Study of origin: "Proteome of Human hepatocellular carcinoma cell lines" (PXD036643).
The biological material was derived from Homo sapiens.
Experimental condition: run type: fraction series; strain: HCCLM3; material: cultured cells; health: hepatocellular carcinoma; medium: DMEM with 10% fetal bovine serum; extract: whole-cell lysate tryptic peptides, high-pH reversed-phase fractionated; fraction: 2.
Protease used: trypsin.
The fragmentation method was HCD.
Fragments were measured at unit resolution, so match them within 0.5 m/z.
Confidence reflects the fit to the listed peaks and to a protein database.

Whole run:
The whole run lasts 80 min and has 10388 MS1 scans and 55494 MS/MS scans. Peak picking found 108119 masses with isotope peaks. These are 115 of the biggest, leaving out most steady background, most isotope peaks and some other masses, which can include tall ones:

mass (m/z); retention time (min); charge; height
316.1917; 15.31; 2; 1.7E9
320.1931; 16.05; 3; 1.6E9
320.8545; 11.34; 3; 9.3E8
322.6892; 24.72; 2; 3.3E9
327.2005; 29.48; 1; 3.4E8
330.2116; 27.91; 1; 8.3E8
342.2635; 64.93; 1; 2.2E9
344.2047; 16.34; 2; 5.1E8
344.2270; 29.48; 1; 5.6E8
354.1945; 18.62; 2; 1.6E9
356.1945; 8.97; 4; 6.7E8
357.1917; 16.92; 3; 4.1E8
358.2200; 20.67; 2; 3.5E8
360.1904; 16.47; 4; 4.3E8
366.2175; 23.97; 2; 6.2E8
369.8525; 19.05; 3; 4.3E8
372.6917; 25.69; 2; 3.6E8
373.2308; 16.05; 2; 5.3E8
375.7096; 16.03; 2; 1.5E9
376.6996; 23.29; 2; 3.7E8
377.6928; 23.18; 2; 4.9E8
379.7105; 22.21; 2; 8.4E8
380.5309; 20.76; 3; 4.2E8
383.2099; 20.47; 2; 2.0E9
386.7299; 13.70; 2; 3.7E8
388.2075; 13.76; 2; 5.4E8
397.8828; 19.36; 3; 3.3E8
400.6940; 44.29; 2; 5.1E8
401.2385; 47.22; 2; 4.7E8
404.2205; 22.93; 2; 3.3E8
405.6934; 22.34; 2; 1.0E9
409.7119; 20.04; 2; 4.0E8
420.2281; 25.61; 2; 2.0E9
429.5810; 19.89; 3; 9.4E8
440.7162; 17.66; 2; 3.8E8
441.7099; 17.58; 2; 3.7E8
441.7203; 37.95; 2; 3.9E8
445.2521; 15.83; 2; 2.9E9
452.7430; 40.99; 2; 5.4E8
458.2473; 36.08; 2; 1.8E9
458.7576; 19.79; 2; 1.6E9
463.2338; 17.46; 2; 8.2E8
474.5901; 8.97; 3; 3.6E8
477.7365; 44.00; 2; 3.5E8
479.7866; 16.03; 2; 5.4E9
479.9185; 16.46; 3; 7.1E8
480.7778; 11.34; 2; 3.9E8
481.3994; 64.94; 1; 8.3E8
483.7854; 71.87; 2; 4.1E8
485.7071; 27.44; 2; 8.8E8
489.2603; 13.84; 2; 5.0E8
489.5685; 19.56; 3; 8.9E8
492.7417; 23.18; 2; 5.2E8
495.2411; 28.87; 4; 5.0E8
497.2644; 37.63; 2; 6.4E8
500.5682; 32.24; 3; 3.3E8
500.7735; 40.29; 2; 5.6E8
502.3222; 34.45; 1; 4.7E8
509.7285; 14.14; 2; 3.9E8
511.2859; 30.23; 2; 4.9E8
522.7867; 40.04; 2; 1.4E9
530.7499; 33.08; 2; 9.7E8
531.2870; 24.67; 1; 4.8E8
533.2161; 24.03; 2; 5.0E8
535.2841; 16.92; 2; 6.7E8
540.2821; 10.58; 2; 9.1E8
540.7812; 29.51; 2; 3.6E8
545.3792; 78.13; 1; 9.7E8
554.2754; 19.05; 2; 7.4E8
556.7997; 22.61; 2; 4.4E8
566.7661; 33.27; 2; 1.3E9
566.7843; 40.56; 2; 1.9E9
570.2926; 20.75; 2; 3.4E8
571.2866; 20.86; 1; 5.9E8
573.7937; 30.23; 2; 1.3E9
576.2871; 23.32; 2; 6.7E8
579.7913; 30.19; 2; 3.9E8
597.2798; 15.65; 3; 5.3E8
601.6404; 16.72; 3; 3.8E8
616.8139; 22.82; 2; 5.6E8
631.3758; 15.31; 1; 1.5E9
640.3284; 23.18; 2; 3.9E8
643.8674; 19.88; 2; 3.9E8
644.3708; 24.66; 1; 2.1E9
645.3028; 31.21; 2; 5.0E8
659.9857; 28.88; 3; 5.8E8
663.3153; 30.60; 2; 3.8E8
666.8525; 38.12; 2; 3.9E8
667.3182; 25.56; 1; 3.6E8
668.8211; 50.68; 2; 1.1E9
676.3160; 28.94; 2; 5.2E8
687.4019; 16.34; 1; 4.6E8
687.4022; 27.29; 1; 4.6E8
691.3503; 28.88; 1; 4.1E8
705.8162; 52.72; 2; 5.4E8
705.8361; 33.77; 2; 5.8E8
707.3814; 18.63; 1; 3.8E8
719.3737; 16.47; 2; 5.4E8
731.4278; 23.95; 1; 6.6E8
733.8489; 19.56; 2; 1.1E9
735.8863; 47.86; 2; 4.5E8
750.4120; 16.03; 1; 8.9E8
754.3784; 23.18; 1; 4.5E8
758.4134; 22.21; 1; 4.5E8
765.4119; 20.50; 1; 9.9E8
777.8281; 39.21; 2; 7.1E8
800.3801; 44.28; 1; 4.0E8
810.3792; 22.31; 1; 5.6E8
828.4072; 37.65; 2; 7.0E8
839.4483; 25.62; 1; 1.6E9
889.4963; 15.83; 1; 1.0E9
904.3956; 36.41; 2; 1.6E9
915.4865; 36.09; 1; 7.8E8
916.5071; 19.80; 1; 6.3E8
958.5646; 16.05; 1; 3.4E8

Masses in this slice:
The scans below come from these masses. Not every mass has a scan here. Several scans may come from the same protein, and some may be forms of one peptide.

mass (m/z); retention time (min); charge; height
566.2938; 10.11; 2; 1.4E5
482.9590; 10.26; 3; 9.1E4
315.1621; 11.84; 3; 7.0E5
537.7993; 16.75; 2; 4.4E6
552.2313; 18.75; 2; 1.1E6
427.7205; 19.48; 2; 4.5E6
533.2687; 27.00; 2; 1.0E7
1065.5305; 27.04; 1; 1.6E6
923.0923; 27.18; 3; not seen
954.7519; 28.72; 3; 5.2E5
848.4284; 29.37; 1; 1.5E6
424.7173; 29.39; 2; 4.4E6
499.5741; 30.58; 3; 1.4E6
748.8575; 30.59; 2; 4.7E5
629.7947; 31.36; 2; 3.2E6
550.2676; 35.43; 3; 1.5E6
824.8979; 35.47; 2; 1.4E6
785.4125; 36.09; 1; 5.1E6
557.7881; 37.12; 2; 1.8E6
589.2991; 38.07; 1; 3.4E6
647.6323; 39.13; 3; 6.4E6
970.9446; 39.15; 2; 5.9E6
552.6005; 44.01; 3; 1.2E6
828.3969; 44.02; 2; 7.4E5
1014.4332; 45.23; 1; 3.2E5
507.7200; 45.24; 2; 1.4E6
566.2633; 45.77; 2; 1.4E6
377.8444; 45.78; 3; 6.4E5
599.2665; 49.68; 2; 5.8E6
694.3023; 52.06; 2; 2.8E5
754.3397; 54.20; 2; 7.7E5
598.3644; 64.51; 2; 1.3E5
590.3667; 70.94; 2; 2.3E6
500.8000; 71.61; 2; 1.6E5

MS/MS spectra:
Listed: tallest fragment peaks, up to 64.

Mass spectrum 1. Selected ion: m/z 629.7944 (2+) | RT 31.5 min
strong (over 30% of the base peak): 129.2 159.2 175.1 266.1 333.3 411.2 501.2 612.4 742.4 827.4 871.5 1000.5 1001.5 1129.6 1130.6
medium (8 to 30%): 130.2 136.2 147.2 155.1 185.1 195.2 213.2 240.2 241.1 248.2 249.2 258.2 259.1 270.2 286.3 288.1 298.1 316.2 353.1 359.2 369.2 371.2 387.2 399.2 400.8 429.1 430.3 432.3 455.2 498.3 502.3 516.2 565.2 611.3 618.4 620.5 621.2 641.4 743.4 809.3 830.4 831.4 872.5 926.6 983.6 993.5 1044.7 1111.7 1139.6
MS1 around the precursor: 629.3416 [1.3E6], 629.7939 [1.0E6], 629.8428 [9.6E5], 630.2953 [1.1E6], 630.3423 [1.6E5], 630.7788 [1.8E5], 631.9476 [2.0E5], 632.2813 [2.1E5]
Annotated peaks:
y1: 147.2
y2: 333.3
y3: 432.3
y5: 618.4
y7: 830.4
y8: 993.5
b2: 266.1
b3: 429.1
b5: 641.4
b7: 827.4
b8: 926.6
y1-H2O: 129.2
y2-NH3: 316.2
b2-H2O: 248.2
b2-NH3: 249.2
b3-H2O: 411.2
b7-H2O: 809.3
a4: 498.3
imm(Y): 136.2
imm(W): 159.2
y7 iso1: 831.4
Sequence: HQYPDGEVWK
Match confidence: 0.99

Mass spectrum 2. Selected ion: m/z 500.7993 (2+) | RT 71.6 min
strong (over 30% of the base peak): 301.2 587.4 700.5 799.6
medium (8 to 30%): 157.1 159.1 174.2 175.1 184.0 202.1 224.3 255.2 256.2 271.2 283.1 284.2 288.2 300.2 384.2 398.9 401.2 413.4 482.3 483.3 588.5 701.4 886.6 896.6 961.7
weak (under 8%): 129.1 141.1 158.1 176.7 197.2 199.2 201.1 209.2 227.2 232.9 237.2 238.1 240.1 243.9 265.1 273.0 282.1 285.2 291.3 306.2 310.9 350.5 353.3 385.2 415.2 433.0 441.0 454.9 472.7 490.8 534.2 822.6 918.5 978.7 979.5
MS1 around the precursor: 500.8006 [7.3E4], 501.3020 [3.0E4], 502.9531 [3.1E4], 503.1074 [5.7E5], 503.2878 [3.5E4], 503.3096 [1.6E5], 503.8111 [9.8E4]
Annotated peaks:
y1: 175.1
y2: 288.2
y3: 401.2
y4: 587.4
y5: 700.5
y6: 799.6
y7: 886.6
b2: 202.1
b3: 301.2
y1-H2O: 157.1
y2-NH3: 271.2
y3-NH3: 384.2
b2-H2O: 184.0
b3-H2O: 283.1
a2: 174.2
imm(W): 159.1
y4 iso1: 588.5
y5 iso1: 701.4
Sequence: NSVLWLLR
Match confidence: 0.99

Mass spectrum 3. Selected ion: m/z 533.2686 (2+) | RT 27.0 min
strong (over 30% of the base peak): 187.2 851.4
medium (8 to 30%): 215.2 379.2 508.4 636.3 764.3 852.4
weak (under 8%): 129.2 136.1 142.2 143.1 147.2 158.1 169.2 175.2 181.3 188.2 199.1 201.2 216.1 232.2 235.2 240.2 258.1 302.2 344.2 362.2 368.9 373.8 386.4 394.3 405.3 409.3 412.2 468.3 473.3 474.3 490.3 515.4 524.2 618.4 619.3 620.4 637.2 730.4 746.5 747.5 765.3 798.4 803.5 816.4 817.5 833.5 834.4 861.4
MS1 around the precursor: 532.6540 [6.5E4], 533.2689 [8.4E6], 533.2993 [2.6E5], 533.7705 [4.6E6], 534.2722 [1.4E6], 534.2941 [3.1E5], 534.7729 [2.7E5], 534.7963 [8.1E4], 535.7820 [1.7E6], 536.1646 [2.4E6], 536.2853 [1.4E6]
Annotated peaks:
y1: 175.2
y2: 232.2
y4: 508.4
y5: 636.3
b2: 187.2
b3: 258.1
b8: 834.4
y2-NH3: 215.2
y3-NH3: 344.2
y5-H2O: 618.4
y5-NH3: 619.3
b3-H2O: 240.2
b8-H2O: 816.4
p-H2O++: 524.2
y5-NH3 iso1: 620.4
y5 iso1: 637.2
Sequence: EGATAKFEGR
Match confidence: 0.98

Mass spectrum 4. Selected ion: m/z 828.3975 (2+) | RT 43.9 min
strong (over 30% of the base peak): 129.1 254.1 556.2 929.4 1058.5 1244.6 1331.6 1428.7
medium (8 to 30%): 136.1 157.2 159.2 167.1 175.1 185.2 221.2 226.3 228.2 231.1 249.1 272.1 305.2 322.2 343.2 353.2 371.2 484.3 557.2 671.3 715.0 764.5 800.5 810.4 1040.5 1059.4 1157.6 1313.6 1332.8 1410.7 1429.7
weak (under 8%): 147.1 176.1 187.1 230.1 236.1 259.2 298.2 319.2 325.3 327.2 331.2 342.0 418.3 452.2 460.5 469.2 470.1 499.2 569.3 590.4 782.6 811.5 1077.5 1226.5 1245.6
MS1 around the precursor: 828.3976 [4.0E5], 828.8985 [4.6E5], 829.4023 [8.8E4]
Annotated peaks:
y1: 175.1
y2: 322.2
y3: 469.2
y4: 556.2
y5: 671.3
y6: 800.5
y7: 929.4
y8: 1058.5
y9: 1157.6
y10: 1244.6
y11: 1331.6
y12: 1428.7
y12++: 715.0
b2: 228.2
b3: 325.3
b5: 499.2
y1-H2O: 157.2
y2-NH3: 305.2
y3-NH3: 452.2
y8-H2O: 1040.5
y10-H2O: 1226.5
y11-H2O: 1313.6
y12-H2O: 1410.7
y4 iso1: 557.2
y8 iso1: 1059.4
y10 iso1: 1245.6
y11 iso1: 1332.8
y12 iso1: 1429.7
Sequence: VKPSSVEEEDSFFR
Match confidence: 0.99

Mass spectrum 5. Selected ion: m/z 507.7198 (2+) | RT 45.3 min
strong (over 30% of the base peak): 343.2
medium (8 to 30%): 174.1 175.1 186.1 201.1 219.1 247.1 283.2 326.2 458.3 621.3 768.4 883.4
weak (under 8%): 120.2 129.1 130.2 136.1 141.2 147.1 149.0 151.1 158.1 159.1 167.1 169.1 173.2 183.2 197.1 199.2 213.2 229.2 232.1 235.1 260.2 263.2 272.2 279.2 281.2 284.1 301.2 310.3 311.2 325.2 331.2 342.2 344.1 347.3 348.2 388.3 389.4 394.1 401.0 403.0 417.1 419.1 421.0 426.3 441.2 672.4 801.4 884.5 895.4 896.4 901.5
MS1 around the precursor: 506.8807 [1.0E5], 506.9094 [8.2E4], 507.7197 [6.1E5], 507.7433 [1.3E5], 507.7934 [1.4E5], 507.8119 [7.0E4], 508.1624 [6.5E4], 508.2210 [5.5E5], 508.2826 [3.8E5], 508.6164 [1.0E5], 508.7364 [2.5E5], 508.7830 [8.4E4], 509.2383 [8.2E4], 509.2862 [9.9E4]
Annotated peaks:
y1: 175.1
y3: 343.2
y4: 458.3
y5: 621.3
y6: 768.4
y7: 883.4
b2: 247.1
b3: 394.1
b5: 672.4
y1-NH3: 158.1
y3-H2O: 325.2
y3-NH3: 326.2
y4-NH3: 441.2
a2: 219.1
imm(F): 120.2
imm(Y): 136.1
y7 iso1: 884.5
Sequence: MDFYDPAR
Match confidence: 0.99

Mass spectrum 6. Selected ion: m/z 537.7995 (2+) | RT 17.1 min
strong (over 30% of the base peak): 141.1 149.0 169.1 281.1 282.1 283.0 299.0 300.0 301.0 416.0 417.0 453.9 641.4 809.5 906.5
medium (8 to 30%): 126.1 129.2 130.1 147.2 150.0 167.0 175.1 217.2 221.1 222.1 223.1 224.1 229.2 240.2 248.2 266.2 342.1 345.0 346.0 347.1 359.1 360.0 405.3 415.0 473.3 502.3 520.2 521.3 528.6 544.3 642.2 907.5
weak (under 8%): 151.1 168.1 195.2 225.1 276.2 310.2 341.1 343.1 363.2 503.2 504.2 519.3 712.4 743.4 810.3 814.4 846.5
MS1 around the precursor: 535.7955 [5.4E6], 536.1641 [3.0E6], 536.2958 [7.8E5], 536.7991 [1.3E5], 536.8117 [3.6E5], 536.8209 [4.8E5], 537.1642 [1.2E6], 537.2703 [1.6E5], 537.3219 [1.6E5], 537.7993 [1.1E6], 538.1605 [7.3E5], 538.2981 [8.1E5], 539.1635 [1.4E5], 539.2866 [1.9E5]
Annotated peaks:
y1: 147.2
y5: 544.3
y6: 641.4
y7: 712.4
y8: 809.5
y8++: 405.3
y9: 906.5
y9++: 453.9
y10++: 502.3
b2: 169.1
b3: 266.2
b4: 363.2
y1-H2O: 129.2
a2: 141.1
y2 or b3-H2O: 248.2
p-H2O++: 528.6
y6 iso1: 642.2
y9 iso1: 907.5
Sequence: APPPAPPQATK
Match confidence: 0.99

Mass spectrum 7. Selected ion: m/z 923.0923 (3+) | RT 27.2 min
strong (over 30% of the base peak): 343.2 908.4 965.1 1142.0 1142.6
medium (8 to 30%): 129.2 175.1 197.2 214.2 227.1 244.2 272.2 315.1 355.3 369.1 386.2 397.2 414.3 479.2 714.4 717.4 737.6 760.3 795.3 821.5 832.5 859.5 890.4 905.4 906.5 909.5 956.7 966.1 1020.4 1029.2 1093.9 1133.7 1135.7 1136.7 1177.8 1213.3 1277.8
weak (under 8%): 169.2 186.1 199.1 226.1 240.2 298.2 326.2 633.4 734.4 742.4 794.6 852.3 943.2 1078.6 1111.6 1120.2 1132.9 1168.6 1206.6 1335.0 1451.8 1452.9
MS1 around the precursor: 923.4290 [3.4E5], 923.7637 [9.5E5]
Annotated peaks:
y1: 175.1
y6: 633.4
y7: 734.4
y8: 821.5
y9: 908.4
y11: 1078.6
y12: 1135.7
y13: 1206.6
y16: 1451.8
y17++: 795.3
y20++: 965.1
y21++: 1029.2
y22++: 1093.9
y23++: 1142.0
y24++: 1177.8
y25++: 1213.3
y26++: 1277.8
y27++: 1335.0
b2: 214.2
b3: 343.2
b4: 414.3
b23++: 1111.6
y2-NH3: 272.2
y24-H2O++: 1168.6
b2-NH3: 197.2
b3-NH3: 326.2
b4-NH3: 397.2
a2: 186.1
a3: 315.1
a4: 386.2
y7-NH3 or y16-H2O++: 717.4
y27+++ or y9-H2O: 890.4
y9 iso1: 909.5
y12 iso1: 1136.7
Sequence: VNEAAPEKPQDDSGTAGGISSTSASVNR with a sodium ion in place of a proton (+21.982 Da); the site is not settled
Match confidence: 0.90

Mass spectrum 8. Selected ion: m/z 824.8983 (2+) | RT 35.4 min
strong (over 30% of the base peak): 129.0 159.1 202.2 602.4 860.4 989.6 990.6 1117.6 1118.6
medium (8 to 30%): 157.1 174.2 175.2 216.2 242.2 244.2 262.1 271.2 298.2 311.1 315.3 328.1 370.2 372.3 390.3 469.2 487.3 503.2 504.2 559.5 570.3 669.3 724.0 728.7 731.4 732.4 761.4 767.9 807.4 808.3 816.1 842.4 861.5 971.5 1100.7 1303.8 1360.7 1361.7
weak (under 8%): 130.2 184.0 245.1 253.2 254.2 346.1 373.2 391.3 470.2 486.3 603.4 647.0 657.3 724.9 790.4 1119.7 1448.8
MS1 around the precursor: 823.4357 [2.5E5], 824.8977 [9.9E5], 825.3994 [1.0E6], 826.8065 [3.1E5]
Annotated peaks:
y1: 175.2
y2: 262.1
y3: 390.3
y4: 503.2
y5: 602.4
y6: 731.4
y7: 860.4
y8: 989.6
y9: 1117.6
y9++: 559.5
y10: 1303.8
y11: 1360.7
y13++: 767.9
b2: 202.2
b4: 346.1
y1-H2O: 157.1
y2-H2O: 244.2
y3-H2O: 372.3
y7-H2O: 842.4
y8-H2O: 971.5
y9-NH3: 1100.7
b2-H2O: 184.0
b3-H2O: 271.2
b4-H2O: 328.1
a2: 174.2
a7: 761.4
p-H2O++: 816.1
imm(W): 159.1
y3 iso1: 391.3
y5 iso1: 603.4
y6 iso1: 732.4
y7 iso1: 861.5
y8 iso1: 990.6
y9 iso1: 1118.6
y11 iso1: 1361.7
Sequence: NSSGWKEEEVLQSR
Match confidence: 0.99

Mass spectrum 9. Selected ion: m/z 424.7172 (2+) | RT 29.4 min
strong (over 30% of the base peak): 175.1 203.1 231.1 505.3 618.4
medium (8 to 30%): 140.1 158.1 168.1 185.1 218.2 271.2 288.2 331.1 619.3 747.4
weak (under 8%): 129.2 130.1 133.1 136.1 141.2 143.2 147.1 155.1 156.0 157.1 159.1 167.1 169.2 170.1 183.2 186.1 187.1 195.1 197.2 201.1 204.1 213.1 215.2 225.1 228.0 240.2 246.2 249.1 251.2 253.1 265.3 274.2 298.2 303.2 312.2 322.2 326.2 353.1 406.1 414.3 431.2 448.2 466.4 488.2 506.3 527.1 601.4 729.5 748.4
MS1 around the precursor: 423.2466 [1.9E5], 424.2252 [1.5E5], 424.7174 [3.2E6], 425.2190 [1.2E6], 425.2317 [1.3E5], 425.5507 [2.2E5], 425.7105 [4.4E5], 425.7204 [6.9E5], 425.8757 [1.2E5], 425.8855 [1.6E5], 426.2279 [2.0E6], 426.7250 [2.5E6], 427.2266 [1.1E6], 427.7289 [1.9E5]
Annotated peaks:
y1: 175.1
y2: 288.2
y3: 448.2
y4: 505.3
y5: 618.4
y6: 747.4
b2: 231.1
y1-H2O: 157.1
y1-NH3: 158.1
y2-NH3: 271.2
y3-NH3: 431.2
y4-NH3: 488.2
b2-H2O: 213.1
b3-H2O: 326.2
a2: 203.1
y4 iso1: 506.3
y5 iso1: 619.3
y6 iso1: 748.4
Sequence: TELGC[+57.0215]LR
Match confidence: 0.99

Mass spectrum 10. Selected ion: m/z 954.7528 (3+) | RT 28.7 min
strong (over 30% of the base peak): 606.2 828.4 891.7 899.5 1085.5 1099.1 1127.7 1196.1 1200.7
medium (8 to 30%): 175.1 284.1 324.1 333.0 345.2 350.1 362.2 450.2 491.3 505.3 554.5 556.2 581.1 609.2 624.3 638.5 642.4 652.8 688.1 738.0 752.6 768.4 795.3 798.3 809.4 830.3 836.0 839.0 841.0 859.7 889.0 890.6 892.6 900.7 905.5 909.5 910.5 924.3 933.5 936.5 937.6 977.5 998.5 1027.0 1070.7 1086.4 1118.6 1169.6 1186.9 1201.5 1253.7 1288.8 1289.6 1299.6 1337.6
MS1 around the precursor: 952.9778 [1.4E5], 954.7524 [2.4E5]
Annotated peaks:
y1: 175.1
y5: 505.3
y6: 642.4
y8: 828.4
y9: 899.5
y9++: 450.2
y10: 998.5
y11: 1085.5
y12: 1200.7
y13: 1299.6
y19++: 905.5
y21++: 977.5
y22++: 1027.0
y23++: 1070.7
y24++: 1099.1
y25++: 1127.7
y26++: 1196.1
y27++: 1253.7
y29++: 1337.6
b6: 609.2
b8++: 362.2
b10: 909.5
y6-H2O: 624.3
b17-H2O++: 738.0
y18++ or y27-H2O+++: 830.3
y9 iso1: 900.7
y11 iso1: 1086.4
y12 iso1: 1201.5
Sequence: TSPADHGGSVGSESGGSAVDSVAGEHSVSGR and a sodium ion in place of a proton (+21.982 Da), position not fixed by the fragments
Match confidence: 0.90

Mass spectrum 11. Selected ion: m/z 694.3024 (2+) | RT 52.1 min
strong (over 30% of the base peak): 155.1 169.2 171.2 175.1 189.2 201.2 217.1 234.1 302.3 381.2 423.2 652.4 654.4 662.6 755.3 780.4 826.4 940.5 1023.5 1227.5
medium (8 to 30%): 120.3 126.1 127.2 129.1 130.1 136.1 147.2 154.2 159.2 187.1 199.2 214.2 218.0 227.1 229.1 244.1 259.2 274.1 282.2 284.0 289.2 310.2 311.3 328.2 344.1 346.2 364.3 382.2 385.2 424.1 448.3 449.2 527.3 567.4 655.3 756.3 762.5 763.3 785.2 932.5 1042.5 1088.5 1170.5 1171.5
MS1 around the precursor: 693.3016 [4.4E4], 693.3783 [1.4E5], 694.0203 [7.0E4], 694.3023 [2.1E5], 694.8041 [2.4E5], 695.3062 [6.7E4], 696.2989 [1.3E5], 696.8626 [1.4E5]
Annotated peaks:
y1: 147.2
y2: 234.1
y3: 381.2
y4: 567.4
y5: 654.4
y6: 755.3
y7: 826.4
y9: 1042.5
y10: 1171.5
b2: 217.1
b3: 346.2
y1-H2O: 129.1
y1-NH3: 130.1
b2-H2O: 199.2
b3-H2O: 328.2
a2: 189.2
imm(W): 159.2
y3 iso1: 382.2
y6 iso1: 756.3
Sequence: SEESEATSWFSK
Match confidence: 0.99

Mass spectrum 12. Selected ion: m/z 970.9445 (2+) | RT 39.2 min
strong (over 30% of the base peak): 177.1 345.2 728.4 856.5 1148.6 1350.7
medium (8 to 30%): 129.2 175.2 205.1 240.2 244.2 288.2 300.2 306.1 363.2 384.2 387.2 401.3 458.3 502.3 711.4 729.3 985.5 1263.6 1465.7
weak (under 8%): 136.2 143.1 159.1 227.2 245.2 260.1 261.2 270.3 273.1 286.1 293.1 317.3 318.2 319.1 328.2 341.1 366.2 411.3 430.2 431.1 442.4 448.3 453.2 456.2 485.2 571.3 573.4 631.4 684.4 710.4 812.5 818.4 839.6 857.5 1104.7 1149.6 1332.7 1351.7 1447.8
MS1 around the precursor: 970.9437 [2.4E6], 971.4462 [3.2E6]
Annotated peaks:
y1: 175.2
y3: 401.3
y4: 502.3
y5: 631.4
y6: 728.4
y7: 856.5
y8: 985.5
y9: 1148.6
y10: 1263.6
y11: 1350.7
y12: 1465.7
y14++: 818.4
b2: 205.1
b3: 306.1
b4: 363.2
y2-H2O: 286.1
y3-NH3: 384.2
y4-NH3: 485.2
y6-H2O: 710.4
y6-NH3: 711.4
y11-H2O: 1332.7
b3-H2O: 288.2
b4-H2O: 345.2
b5-H2O: 458.3
b6-H2O: 573.4
a2: 177.1
a5: 448.3
imm(Y): 136.2
y6 iso1: 729.3
y7 iso1: 857.5
y9 iso1: 1149.6
y11 iso1: 1351.7
Sequence: GFTGIDSDYEKPETPER
Match confidence: 0.99

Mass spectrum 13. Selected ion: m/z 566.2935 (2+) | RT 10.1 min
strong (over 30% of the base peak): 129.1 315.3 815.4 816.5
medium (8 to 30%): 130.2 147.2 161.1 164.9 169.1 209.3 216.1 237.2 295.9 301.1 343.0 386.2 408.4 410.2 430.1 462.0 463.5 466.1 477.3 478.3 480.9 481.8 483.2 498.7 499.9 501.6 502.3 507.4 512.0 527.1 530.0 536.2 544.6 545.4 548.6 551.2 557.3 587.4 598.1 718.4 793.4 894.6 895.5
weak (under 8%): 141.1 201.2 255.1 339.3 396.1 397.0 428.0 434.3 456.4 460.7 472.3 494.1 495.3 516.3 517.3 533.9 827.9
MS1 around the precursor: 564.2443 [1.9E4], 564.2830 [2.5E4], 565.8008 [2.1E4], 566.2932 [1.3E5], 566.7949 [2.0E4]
Annotated peaks:
y1: 147.2
y3: 315.3
y7: 587.4
y8: 718.4
y9: 815.4
y9++: 408.4
y10++: 472.3
b5: 545.4
y1-H2O: 129.1
y2-NH3: 201.2
y5-NH3: 456.4
b4-H2O: 396.1
a2: 161.1
y4 or a4: 386.2
p-H2O++: 557.3
y9 iso1: 816.5
Sequence: TSKPMGGSAPAK
Match confidence: 0.99

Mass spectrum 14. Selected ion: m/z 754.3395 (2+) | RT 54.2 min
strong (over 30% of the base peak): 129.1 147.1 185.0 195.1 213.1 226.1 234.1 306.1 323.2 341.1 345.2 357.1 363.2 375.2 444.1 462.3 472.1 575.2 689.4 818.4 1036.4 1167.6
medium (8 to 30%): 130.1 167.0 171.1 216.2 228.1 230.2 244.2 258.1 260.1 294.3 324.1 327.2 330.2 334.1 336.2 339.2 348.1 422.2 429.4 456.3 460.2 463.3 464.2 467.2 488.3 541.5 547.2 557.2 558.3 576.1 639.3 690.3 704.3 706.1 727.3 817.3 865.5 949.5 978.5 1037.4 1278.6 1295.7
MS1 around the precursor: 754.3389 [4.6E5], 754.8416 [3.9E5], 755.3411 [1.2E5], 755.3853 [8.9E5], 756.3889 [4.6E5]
Annotated peaks: no ion series assigned
Sequence: no reliable match

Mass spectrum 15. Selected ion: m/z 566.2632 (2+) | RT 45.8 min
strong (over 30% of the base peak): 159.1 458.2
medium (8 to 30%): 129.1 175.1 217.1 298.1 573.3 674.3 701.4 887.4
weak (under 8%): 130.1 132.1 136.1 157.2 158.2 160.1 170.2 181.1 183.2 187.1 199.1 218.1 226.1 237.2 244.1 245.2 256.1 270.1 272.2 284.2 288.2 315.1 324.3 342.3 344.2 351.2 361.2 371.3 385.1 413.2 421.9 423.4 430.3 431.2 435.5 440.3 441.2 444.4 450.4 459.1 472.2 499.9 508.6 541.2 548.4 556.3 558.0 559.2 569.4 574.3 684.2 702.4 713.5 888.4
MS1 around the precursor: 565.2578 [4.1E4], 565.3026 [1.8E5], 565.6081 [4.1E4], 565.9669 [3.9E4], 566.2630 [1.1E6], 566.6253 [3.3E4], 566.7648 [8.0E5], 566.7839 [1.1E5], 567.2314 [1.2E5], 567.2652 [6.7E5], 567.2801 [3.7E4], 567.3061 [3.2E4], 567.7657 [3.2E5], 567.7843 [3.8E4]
Annotated peaks:
y1: 175.1
y2: 361.2
y3: 458.2
y4: 573.3
y5: 701.4
y5++: 351.2
y6: 887.4
b2: 245.2
b4: 559.2
b5: 674.3
y1-H2O: 157.2
y1-NH3: 158.2
y2-NH3: 344.2
y3-H2O: 440.3
y3-NH3: 441.2
y4-NH3: 556.3
b4-H2O: 541.2
a2: 217.1
imm(W): 159.1
y3 iso1: 459.1
y4 iso1: 574.3
y5 iso1: 702.4
y6 iso1: 888.4
Sequence: DEWKDPWR
Match confidence: 0.99

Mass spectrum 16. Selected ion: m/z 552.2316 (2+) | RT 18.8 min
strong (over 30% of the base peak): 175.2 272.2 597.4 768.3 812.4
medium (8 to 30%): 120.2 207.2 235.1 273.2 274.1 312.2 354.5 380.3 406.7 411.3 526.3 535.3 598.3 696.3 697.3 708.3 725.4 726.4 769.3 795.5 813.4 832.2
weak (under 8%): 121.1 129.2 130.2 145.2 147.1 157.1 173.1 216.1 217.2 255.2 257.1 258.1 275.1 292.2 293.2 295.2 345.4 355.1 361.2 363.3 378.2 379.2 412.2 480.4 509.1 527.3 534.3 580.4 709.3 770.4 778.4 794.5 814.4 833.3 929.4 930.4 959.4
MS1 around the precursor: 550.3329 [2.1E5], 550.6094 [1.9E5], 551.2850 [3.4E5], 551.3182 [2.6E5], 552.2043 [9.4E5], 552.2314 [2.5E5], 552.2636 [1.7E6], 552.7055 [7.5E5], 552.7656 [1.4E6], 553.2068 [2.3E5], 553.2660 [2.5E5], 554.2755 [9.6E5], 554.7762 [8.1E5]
Annotated peaks:
y1: 175.2
b8: 929.4
y1-H2O: 157.1
y2 or b2: 272.2
b7 or y7: 832.2
Sequence: [-17.0265]-QC[+57.0215]SIC[+57.0215]EAPR
Match confidence: 0.75

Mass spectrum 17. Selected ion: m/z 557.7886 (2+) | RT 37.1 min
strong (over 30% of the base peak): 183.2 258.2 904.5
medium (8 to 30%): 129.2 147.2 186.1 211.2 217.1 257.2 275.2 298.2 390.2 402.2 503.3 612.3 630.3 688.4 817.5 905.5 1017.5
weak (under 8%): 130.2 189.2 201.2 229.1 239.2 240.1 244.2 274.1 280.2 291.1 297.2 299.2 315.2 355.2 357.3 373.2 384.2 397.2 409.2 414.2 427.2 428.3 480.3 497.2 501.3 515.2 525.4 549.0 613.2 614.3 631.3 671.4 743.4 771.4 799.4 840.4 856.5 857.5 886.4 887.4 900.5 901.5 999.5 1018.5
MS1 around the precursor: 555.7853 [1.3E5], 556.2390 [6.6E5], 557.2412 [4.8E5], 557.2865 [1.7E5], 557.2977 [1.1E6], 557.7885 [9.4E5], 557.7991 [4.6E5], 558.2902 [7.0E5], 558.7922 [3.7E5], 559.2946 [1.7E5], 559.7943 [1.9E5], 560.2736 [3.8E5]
Annotated peaks:
y1: 147.2
y2: 275.2
y3: 390.2
y4: 503.3
y6: 688.4
y7: 817.5
y8: 904.5
y9: 1017.5
b2: 211.2
b3: 298.2
b4: 427.2
b6: 612.3
b8: 840.4
y1-H2O: 129.2
y2-H2O: 257.2
y2-NH3: 258.2
y3-NH3: 373.2
y6-NH3: 671.4
y7-H2O: 799.4
y8-H2O: 886.4
y8-NH3: 887.4
y9-H2O: 999.5
b3-H2O: 280.2
a2: 183.2
y8 iso1: 905.5
y9 iso1: 1018.5
Sequence: PLSEGQLDQK
Match confidence: 0.99

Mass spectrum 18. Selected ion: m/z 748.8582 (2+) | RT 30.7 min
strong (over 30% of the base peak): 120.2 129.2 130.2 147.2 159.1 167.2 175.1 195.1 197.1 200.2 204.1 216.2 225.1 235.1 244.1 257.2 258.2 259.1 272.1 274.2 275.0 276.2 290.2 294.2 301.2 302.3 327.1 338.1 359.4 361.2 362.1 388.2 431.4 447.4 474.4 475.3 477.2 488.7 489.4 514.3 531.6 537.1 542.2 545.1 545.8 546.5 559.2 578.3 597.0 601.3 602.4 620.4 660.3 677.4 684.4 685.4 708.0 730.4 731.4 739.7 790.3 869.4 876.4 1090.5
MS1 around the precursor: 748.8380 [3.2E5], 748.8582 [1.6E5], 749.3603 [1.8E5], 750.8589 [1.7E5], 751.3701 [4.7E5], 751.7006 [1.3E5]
Annotated peaks:
y1: 147.2
y2: 294.2
y7++: 447.4
b2: 225.1
b3: 338.1
b4: 475.3
b9: 1090.5
y2-H2O: 276.2
a2: 197.1
p-H2O++: 739.7
imm(F): 120.2
Sequence: HSLHEEENNIFK
Match confidence: 0.99

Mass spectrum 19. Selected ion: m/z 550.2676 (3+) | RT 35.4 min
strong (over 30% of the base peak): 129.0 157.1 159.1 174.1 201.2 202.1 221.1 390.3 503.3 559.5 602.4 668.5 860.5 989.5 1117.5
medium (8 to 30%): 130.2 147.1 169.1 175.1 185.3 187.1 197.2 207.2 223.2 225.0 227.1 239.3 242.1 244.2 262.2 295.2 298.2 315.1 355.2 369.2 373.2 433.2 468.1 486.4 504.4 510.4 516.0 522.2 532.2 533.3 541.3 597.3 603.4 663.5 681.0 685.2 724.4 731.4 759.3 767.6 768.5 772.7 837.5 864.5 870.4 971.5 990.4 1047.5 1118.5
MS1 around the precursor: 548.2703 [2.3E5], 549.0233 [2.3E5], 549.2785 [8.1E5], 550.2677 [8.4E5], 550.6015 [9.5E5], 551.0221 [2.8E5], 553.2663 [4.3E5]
The same neutral mass as scan 8, at another charge and at about the same time. Shared peaks include scan 8's y3, y4, y5, y6, y7, y8, y9 and y9++.
Annotated peaks:
y1: 175.1
y2: 262.2
y3: 390.3
y4: 503.3
y5: 602.4
y6: 731.4
y7: 860.5
y8: 989.5
y9: 1117.5
y9++: 559.5
y11++: 681.0
y12++: 724.4
b2: 202.1
b5: 532.2
b9: 1047.5
y1-H2O: 157.1
y8-H2O: 971.5
a2: 174.1
y3-NH3 or y9+++: 373.2
y8-H2O++ or y4-NH3: 486.4
imm(W): 159.1
y4 iso1: 504.4
y5 iso1: 603.4
y8 iso1: 990.4
y9 iso1: 1118.5
Sequence: NSSGWKEEEVLQSR
Match confidence: 0.99

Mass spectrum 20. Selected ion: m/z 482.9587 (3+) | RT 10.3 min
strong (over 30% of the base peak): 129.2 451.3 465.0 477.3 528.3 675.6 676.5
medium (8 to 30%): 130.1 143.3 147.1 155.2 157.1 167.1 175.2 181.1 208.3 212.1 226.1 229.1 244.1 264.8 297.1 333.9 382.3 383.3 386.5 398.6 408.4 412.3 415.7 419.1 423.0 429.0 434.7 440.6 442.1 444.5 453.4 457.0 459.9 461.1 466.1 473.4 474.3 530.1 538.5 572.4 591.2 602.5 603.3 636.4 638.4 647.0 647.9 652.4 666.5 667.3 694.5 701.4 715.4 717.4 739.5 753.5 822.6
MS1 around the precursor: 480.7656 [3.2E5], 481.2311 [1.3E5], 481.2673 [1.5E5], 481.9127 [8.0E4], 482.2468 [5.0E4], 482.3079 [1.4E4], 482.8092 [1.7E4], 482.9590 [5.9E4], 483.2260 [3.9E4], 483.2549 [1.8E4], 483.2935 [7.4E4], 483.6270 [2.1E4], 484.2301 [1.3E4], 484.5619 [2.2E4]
Annotated peaks: no ion series assigned
Sequence: unassigned

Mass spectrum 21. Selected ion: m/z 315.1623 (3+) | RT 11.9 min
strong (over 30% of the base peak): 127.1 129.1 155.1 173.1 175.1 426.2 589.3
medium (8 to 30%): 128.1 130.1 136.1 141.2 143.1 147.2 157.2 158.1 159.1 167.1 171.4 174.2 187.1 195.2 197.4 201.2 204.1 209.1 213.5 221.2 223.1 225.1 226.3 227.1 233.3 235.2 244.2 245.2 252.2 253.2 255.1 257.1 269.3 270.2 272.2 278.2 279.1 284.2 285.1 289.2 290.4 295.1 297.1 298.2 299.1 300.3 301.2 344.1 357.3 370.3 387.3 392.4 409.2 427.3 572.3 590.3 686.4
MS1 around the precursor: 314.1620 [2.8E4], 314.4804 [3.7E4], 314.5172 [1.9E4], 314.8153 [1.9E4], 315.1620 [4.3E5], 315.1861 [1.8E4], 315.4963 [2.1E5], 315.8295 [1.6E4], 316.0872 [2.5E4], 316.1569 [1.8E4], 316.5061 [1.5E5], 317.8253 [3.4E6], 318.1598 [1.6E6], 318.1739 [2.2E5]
Annotated peaks:
y1: 175.1
y2: 289.2
y3: 426.2
y4: 589.3
y5: 686.4
b2: 201.2
a2: 173.1
imm(Y): 136.1
y3 iso1: 427.3
y4 iso1: 590.3
Sequence: TVGPYHNR
Match confidence: 0.95

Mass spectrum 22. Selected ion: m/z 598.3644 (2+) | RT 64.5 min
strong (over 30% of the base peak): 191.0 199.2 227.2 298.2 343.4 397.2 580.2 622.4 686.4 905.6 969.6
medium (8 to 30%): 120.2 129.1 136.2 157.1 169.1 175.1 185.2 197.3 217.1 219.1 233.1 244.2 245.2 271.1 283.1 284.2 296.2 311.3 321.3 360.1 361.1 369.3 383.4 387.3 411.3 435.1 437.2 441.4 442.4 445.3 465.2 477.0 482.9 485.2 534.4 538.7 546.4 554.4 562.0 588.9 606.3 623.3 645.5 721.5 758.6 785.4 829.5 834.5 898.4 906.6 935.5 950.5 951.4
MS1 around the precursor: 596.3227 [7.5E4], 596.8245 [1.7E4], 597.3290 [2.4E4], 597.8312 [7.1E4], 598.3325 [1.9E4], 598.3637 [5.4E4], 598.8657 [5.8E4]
Annotated peaks:
y1: 175.1
y4: 442.4
y6: 686.4
y7: 785.4
y8: 898.4
y9: 969.6
b2: 227.2
b3: 298.2
b4: 411.3
y1-H2O: 157.1
a2: 199.2
a4: 383.4
Sequence: LLALVPM[+15.9949]GIPR
Match confidence: 0.99

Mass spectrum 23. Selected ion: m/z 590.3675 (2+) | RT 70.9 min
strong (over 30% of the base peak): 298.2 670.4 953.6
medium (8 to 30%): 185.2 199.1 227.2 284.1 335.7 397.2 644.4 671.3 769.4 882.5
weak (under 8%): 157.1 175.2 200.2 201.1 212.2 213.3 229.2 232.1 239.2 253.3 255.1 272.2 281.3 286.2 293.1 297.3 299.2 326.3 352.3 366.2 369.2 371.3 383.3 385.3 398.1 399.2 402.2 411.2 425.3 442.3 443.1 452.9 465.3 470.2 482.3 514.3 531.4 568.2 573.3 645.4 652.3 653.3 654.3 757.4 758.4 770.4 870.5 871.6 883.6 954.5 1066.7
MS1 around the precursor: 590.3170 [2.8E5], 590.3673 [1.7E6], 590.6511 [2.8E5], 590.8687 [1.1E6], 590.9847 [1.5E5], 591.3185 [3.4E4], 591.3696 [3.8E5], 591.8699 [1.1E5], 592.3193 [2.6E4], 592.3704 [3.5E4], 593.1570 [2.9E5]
Compared with scan 22, this peptide measures about 15.99 Da lighter. Shared peaks include scan 22's b2, b3, b4, y1 and y4. Shifted by that mass: that scan's y6 to 670.4, y7 to 769.4, y8 to 882.5, y9 to 953.6.
Annotated peaks:
y1: 175.2
y2: 272.2
y3: 385.3
y4: 442.3
y5: 573.3
y6: 670.4
y6++: 335.7
y7: 769.4
y8: 882.5
y9: 953.6
b2: 227.2
b3: 298.2
b4: 411.2
y1-H2O: 157.1
y2-NH3: 255.1
y6-H2O: 652.3
y6-NH3: 653.3
a2: 199.1
a4: 383.3
y6-NH3 iso1: 654.3
y6 iso1: 671.3
y7 iso1: 770.4
y8 iso1: 883.6
y9 iso1: 954.5
Sequence: LLALVPMGIPR
Match confidence: 0.99

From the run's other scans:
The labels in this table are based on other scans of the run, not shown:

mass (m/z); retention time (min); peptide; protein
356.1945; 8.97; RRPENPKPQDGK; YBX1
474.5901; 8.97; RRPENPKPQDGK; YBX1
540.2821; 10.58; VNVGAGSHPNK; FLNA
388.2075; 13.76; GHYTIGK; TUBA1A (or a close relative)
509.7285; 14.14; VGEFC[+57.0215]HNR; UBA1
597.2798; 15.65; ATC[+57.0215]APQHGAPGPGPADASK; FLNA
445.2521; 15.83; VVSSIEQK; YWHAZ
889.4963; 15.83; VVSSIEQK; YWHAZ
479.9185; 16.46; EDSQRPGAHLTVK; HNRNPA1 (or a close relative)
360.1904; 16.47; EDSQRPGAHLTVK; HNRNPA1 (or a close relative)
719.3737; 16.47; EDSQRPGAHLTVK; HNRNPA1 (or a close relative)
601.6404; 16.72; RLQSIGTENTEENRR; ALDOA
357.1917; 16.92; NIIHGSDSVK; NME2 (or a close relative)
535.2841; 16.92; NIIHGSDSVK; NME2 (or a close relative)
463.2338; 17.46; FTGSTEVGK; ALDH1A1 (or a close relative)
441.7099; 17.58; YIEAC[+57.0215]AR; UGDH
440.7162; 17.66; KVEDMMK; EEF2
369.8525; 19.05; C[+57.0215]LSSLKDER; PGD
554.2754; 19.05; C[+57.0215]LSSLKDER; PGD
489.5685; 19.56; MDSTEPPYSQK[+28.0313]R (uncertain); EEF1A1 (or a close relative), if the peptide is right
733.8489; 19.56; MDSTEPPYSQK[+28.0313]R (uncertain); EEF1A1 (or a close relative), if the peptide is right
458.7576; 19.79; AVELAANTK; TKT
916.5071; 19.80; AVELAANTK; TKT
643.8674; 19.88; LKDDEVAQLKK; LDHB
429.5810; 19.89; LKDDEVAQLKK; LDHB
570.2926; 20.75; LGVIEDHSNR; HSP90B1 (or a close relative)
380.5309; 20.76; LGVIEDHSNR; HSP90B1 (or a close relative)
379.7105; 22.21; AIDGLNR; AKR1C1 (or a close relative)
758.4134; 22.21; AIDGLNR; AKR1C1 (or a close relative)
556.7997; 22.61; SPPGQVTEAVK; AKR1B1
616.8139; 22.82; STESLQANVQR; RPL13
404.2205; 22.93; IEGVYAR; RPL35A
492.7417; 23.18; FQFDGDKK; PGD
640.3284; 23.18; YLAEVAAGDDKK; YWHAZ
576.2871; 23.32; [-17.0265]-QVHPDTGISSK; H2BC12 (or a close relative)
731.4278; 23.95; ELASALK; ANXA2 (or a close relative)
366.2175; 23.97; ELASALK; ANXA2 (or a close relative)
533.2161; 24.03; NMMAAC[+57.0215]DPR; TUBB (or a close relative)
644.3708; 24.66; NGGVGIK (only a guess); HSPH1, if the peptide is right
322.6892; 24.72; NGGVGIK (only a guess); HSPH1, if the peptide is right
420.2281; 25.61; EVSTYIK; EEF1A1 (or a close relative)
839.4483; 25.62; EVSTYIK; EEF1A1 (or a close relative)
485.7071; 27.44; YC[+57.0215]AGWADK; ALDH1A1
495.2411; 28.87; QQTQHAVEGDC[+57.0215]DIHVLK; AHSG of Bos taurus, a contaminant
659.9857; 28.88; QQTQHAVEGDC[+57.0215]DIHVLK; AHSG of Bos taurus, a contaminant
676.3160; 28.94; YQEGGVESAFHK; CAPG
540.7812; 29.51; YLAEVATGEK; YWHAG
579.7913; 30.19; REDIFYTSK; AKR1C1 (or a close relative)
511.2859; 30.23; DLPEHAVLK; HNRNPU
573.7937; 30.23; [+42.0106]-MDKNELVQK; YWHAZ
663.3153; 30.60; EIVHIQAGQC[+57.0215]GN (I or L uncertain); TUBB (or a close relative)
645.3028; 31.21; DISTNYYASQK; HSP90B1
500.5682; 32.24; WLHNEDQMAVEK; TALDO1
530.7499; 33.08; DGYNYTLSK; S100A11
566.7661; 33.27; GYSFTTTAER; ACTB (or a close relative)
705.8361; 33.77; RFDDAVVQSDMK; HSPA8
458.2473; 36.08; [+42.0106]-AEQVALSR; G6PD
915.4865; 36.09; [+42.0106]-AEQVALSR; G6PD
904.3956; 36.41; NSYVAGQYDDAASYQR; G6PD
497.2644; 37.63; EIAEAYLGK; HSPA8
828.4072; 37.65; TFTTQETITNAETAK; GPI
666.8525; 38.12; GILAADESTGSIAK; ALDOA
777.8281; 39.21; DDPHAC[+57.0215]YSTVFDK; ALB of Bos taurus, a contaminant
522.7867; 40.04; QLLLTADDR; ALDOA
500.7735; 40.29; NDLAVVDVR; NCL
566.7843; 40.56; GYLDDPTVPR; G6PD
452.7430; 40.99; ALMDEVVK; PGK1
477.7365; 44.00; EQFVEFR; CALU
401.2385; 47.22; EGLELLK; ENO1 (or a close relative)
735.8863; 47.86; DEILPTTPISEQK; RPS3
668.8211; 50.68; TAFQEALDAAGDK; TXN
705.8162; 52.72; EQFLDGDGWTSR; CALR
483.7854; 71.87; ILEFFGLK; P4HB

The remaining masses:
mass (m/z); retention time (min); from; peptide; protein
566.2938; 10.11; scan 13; TSKPMGGSAPAK; CKAP5
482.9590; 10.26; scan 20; unassigned; -
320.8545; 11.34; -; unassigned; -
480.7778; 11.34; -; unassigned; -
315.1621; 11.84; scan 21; TVGPYHNR; TM9SF3
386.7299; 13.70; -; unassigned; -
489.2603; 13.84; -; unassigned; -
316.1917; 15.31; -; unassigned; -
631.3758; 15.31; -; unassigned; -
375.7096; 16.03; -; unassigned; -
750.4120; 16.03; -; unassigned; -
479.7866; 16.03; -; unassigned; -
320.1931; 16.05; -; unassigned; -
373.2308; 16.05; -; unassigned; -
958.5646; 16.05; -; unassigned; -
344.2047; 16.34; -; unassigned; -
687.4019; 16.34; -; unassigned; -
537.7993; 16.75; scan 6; APPPAPPQATK; ZC3H18
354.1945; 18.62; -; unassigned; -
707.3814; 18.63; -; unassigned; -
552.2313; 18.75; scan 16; [-17.0265]-QC[+57.0215]SIC[+57.0215]EAPR (uncertain); CAPN15, if the peptide is right
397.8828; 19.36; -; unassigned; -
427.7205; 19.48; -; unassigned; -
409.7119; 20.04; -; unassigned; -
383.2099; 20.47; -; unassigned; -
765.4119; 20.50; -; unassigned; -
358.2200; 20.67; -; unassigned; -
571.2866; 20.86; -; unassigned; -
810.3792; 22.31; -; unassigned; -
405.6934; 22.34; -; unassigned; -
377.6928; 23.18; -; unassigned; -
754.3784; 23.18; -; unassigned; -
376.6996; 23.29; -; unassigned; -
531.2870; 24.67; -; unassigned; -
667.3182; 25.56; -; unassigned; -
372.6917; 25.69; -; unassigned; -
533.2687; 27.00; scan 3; EGATAKFEGR; MYLK
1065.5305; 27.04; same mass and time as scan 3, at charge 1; EGATAKFEGR; MYLK
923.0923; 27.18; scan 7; VNEAAPEKPQDDSGTAGGISSTSASVNR plus a sodium ion in place of a proton (+21.982 Da), site not determined; UBR4
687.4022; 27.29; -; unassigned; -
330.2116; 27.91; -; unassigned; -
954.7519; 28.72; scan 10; TSPADHGGSVGSESGGSAVDSVAGEHSVSGR plus a sodium ion in place of a proton (+21.982 Da), site not determined; UBR4
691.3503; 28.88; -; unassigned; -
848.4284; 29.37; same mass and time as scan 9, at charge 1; TELGC[+57.0215]LR; RXRB (or a close relative)
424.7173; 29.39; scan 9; TELGC[+57.0215]LR; RXRB (or a close relative)
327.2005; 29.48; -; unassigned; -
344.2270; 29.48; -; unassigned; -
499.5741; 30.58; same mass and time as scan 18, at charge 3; HSLHEEENNIFK; NSUN4
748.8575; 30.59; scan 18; HSLHEEENNIFK; NSUN4
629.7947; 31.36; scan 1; HQYPDGEVWK; ENOSF1
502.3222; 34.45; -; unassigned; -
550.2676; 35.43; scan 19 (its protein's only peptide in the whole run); NSSGWKEEEVLQSR; ELF3 (rests on one peptide)
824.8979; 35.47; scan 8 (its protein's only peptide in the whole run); NSSGWKEEEVLQSR; ELF3 (rests on one peptide)
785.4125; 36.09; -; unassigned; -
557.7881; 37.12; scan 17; PLSEGQLDQK; CES1
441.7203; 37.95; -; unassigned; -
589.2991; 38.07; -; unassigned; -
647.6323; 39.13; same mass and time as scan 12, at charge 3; GFTGIDSDYEKPETPER; PAPSS2
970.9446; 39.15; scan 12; GFTGIDSDYEKPETPER; PAPSS2
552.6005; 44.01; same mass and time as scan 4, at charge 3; VKPSSVEEEDSFFR; AFF4
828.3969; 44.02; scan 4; VKPSSVEEEDSFFR; AFF4
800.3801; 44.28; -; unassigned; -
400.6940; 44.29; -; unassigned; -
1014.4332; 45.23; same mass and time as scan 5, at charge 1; MDFYDPAR; PAPSS2
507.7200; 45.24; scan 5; MDFYDPAR; PAPSS2
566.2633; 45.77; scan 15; DEWKDPWR; ZC3H18
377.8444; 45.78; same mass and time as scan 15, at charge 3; DEWKDPWR; ZC3H18
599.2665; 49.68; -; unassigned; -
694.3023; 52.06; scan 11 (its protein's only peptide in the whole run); SEESEATSWFSK; SYNJ1 (rests on one peptide)
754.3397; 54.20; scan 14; unassigned; -
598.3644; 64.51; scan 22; LLALVPM[+15.9949]GIPR; CYP2S1
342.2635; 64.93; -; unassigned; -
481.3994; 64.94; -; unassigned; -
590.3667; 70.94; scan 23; LLALVPMGIPR; CYP2S1
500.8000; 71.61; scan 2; NSVLWLLR; OGT
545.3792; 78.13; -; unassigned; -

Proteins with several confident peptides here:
- Scans 5 and 12: 2 peptides of Bifunctional 3'-phosphoadenosine 5'-phosphosulfate synthase 2 (PAPSS2, O95340). These scans cover residues 174-190 and 562-569 of its 614 residues.
- Scans 6 and 15: 2 peptides of Zinc finger CCCH domain-containing protein 18 (ZC3H18, Q86VM9). These scans cover residues 513-520 and 641-651 of its 953 residues.
- Scans 7 and 10: 2 peptides of E3 ubiquitin-protein ligase UBR4 (UBR4, Q5T4S7). These scans cover residues 2884-2914 and 3767-3794 of its 5183 residues.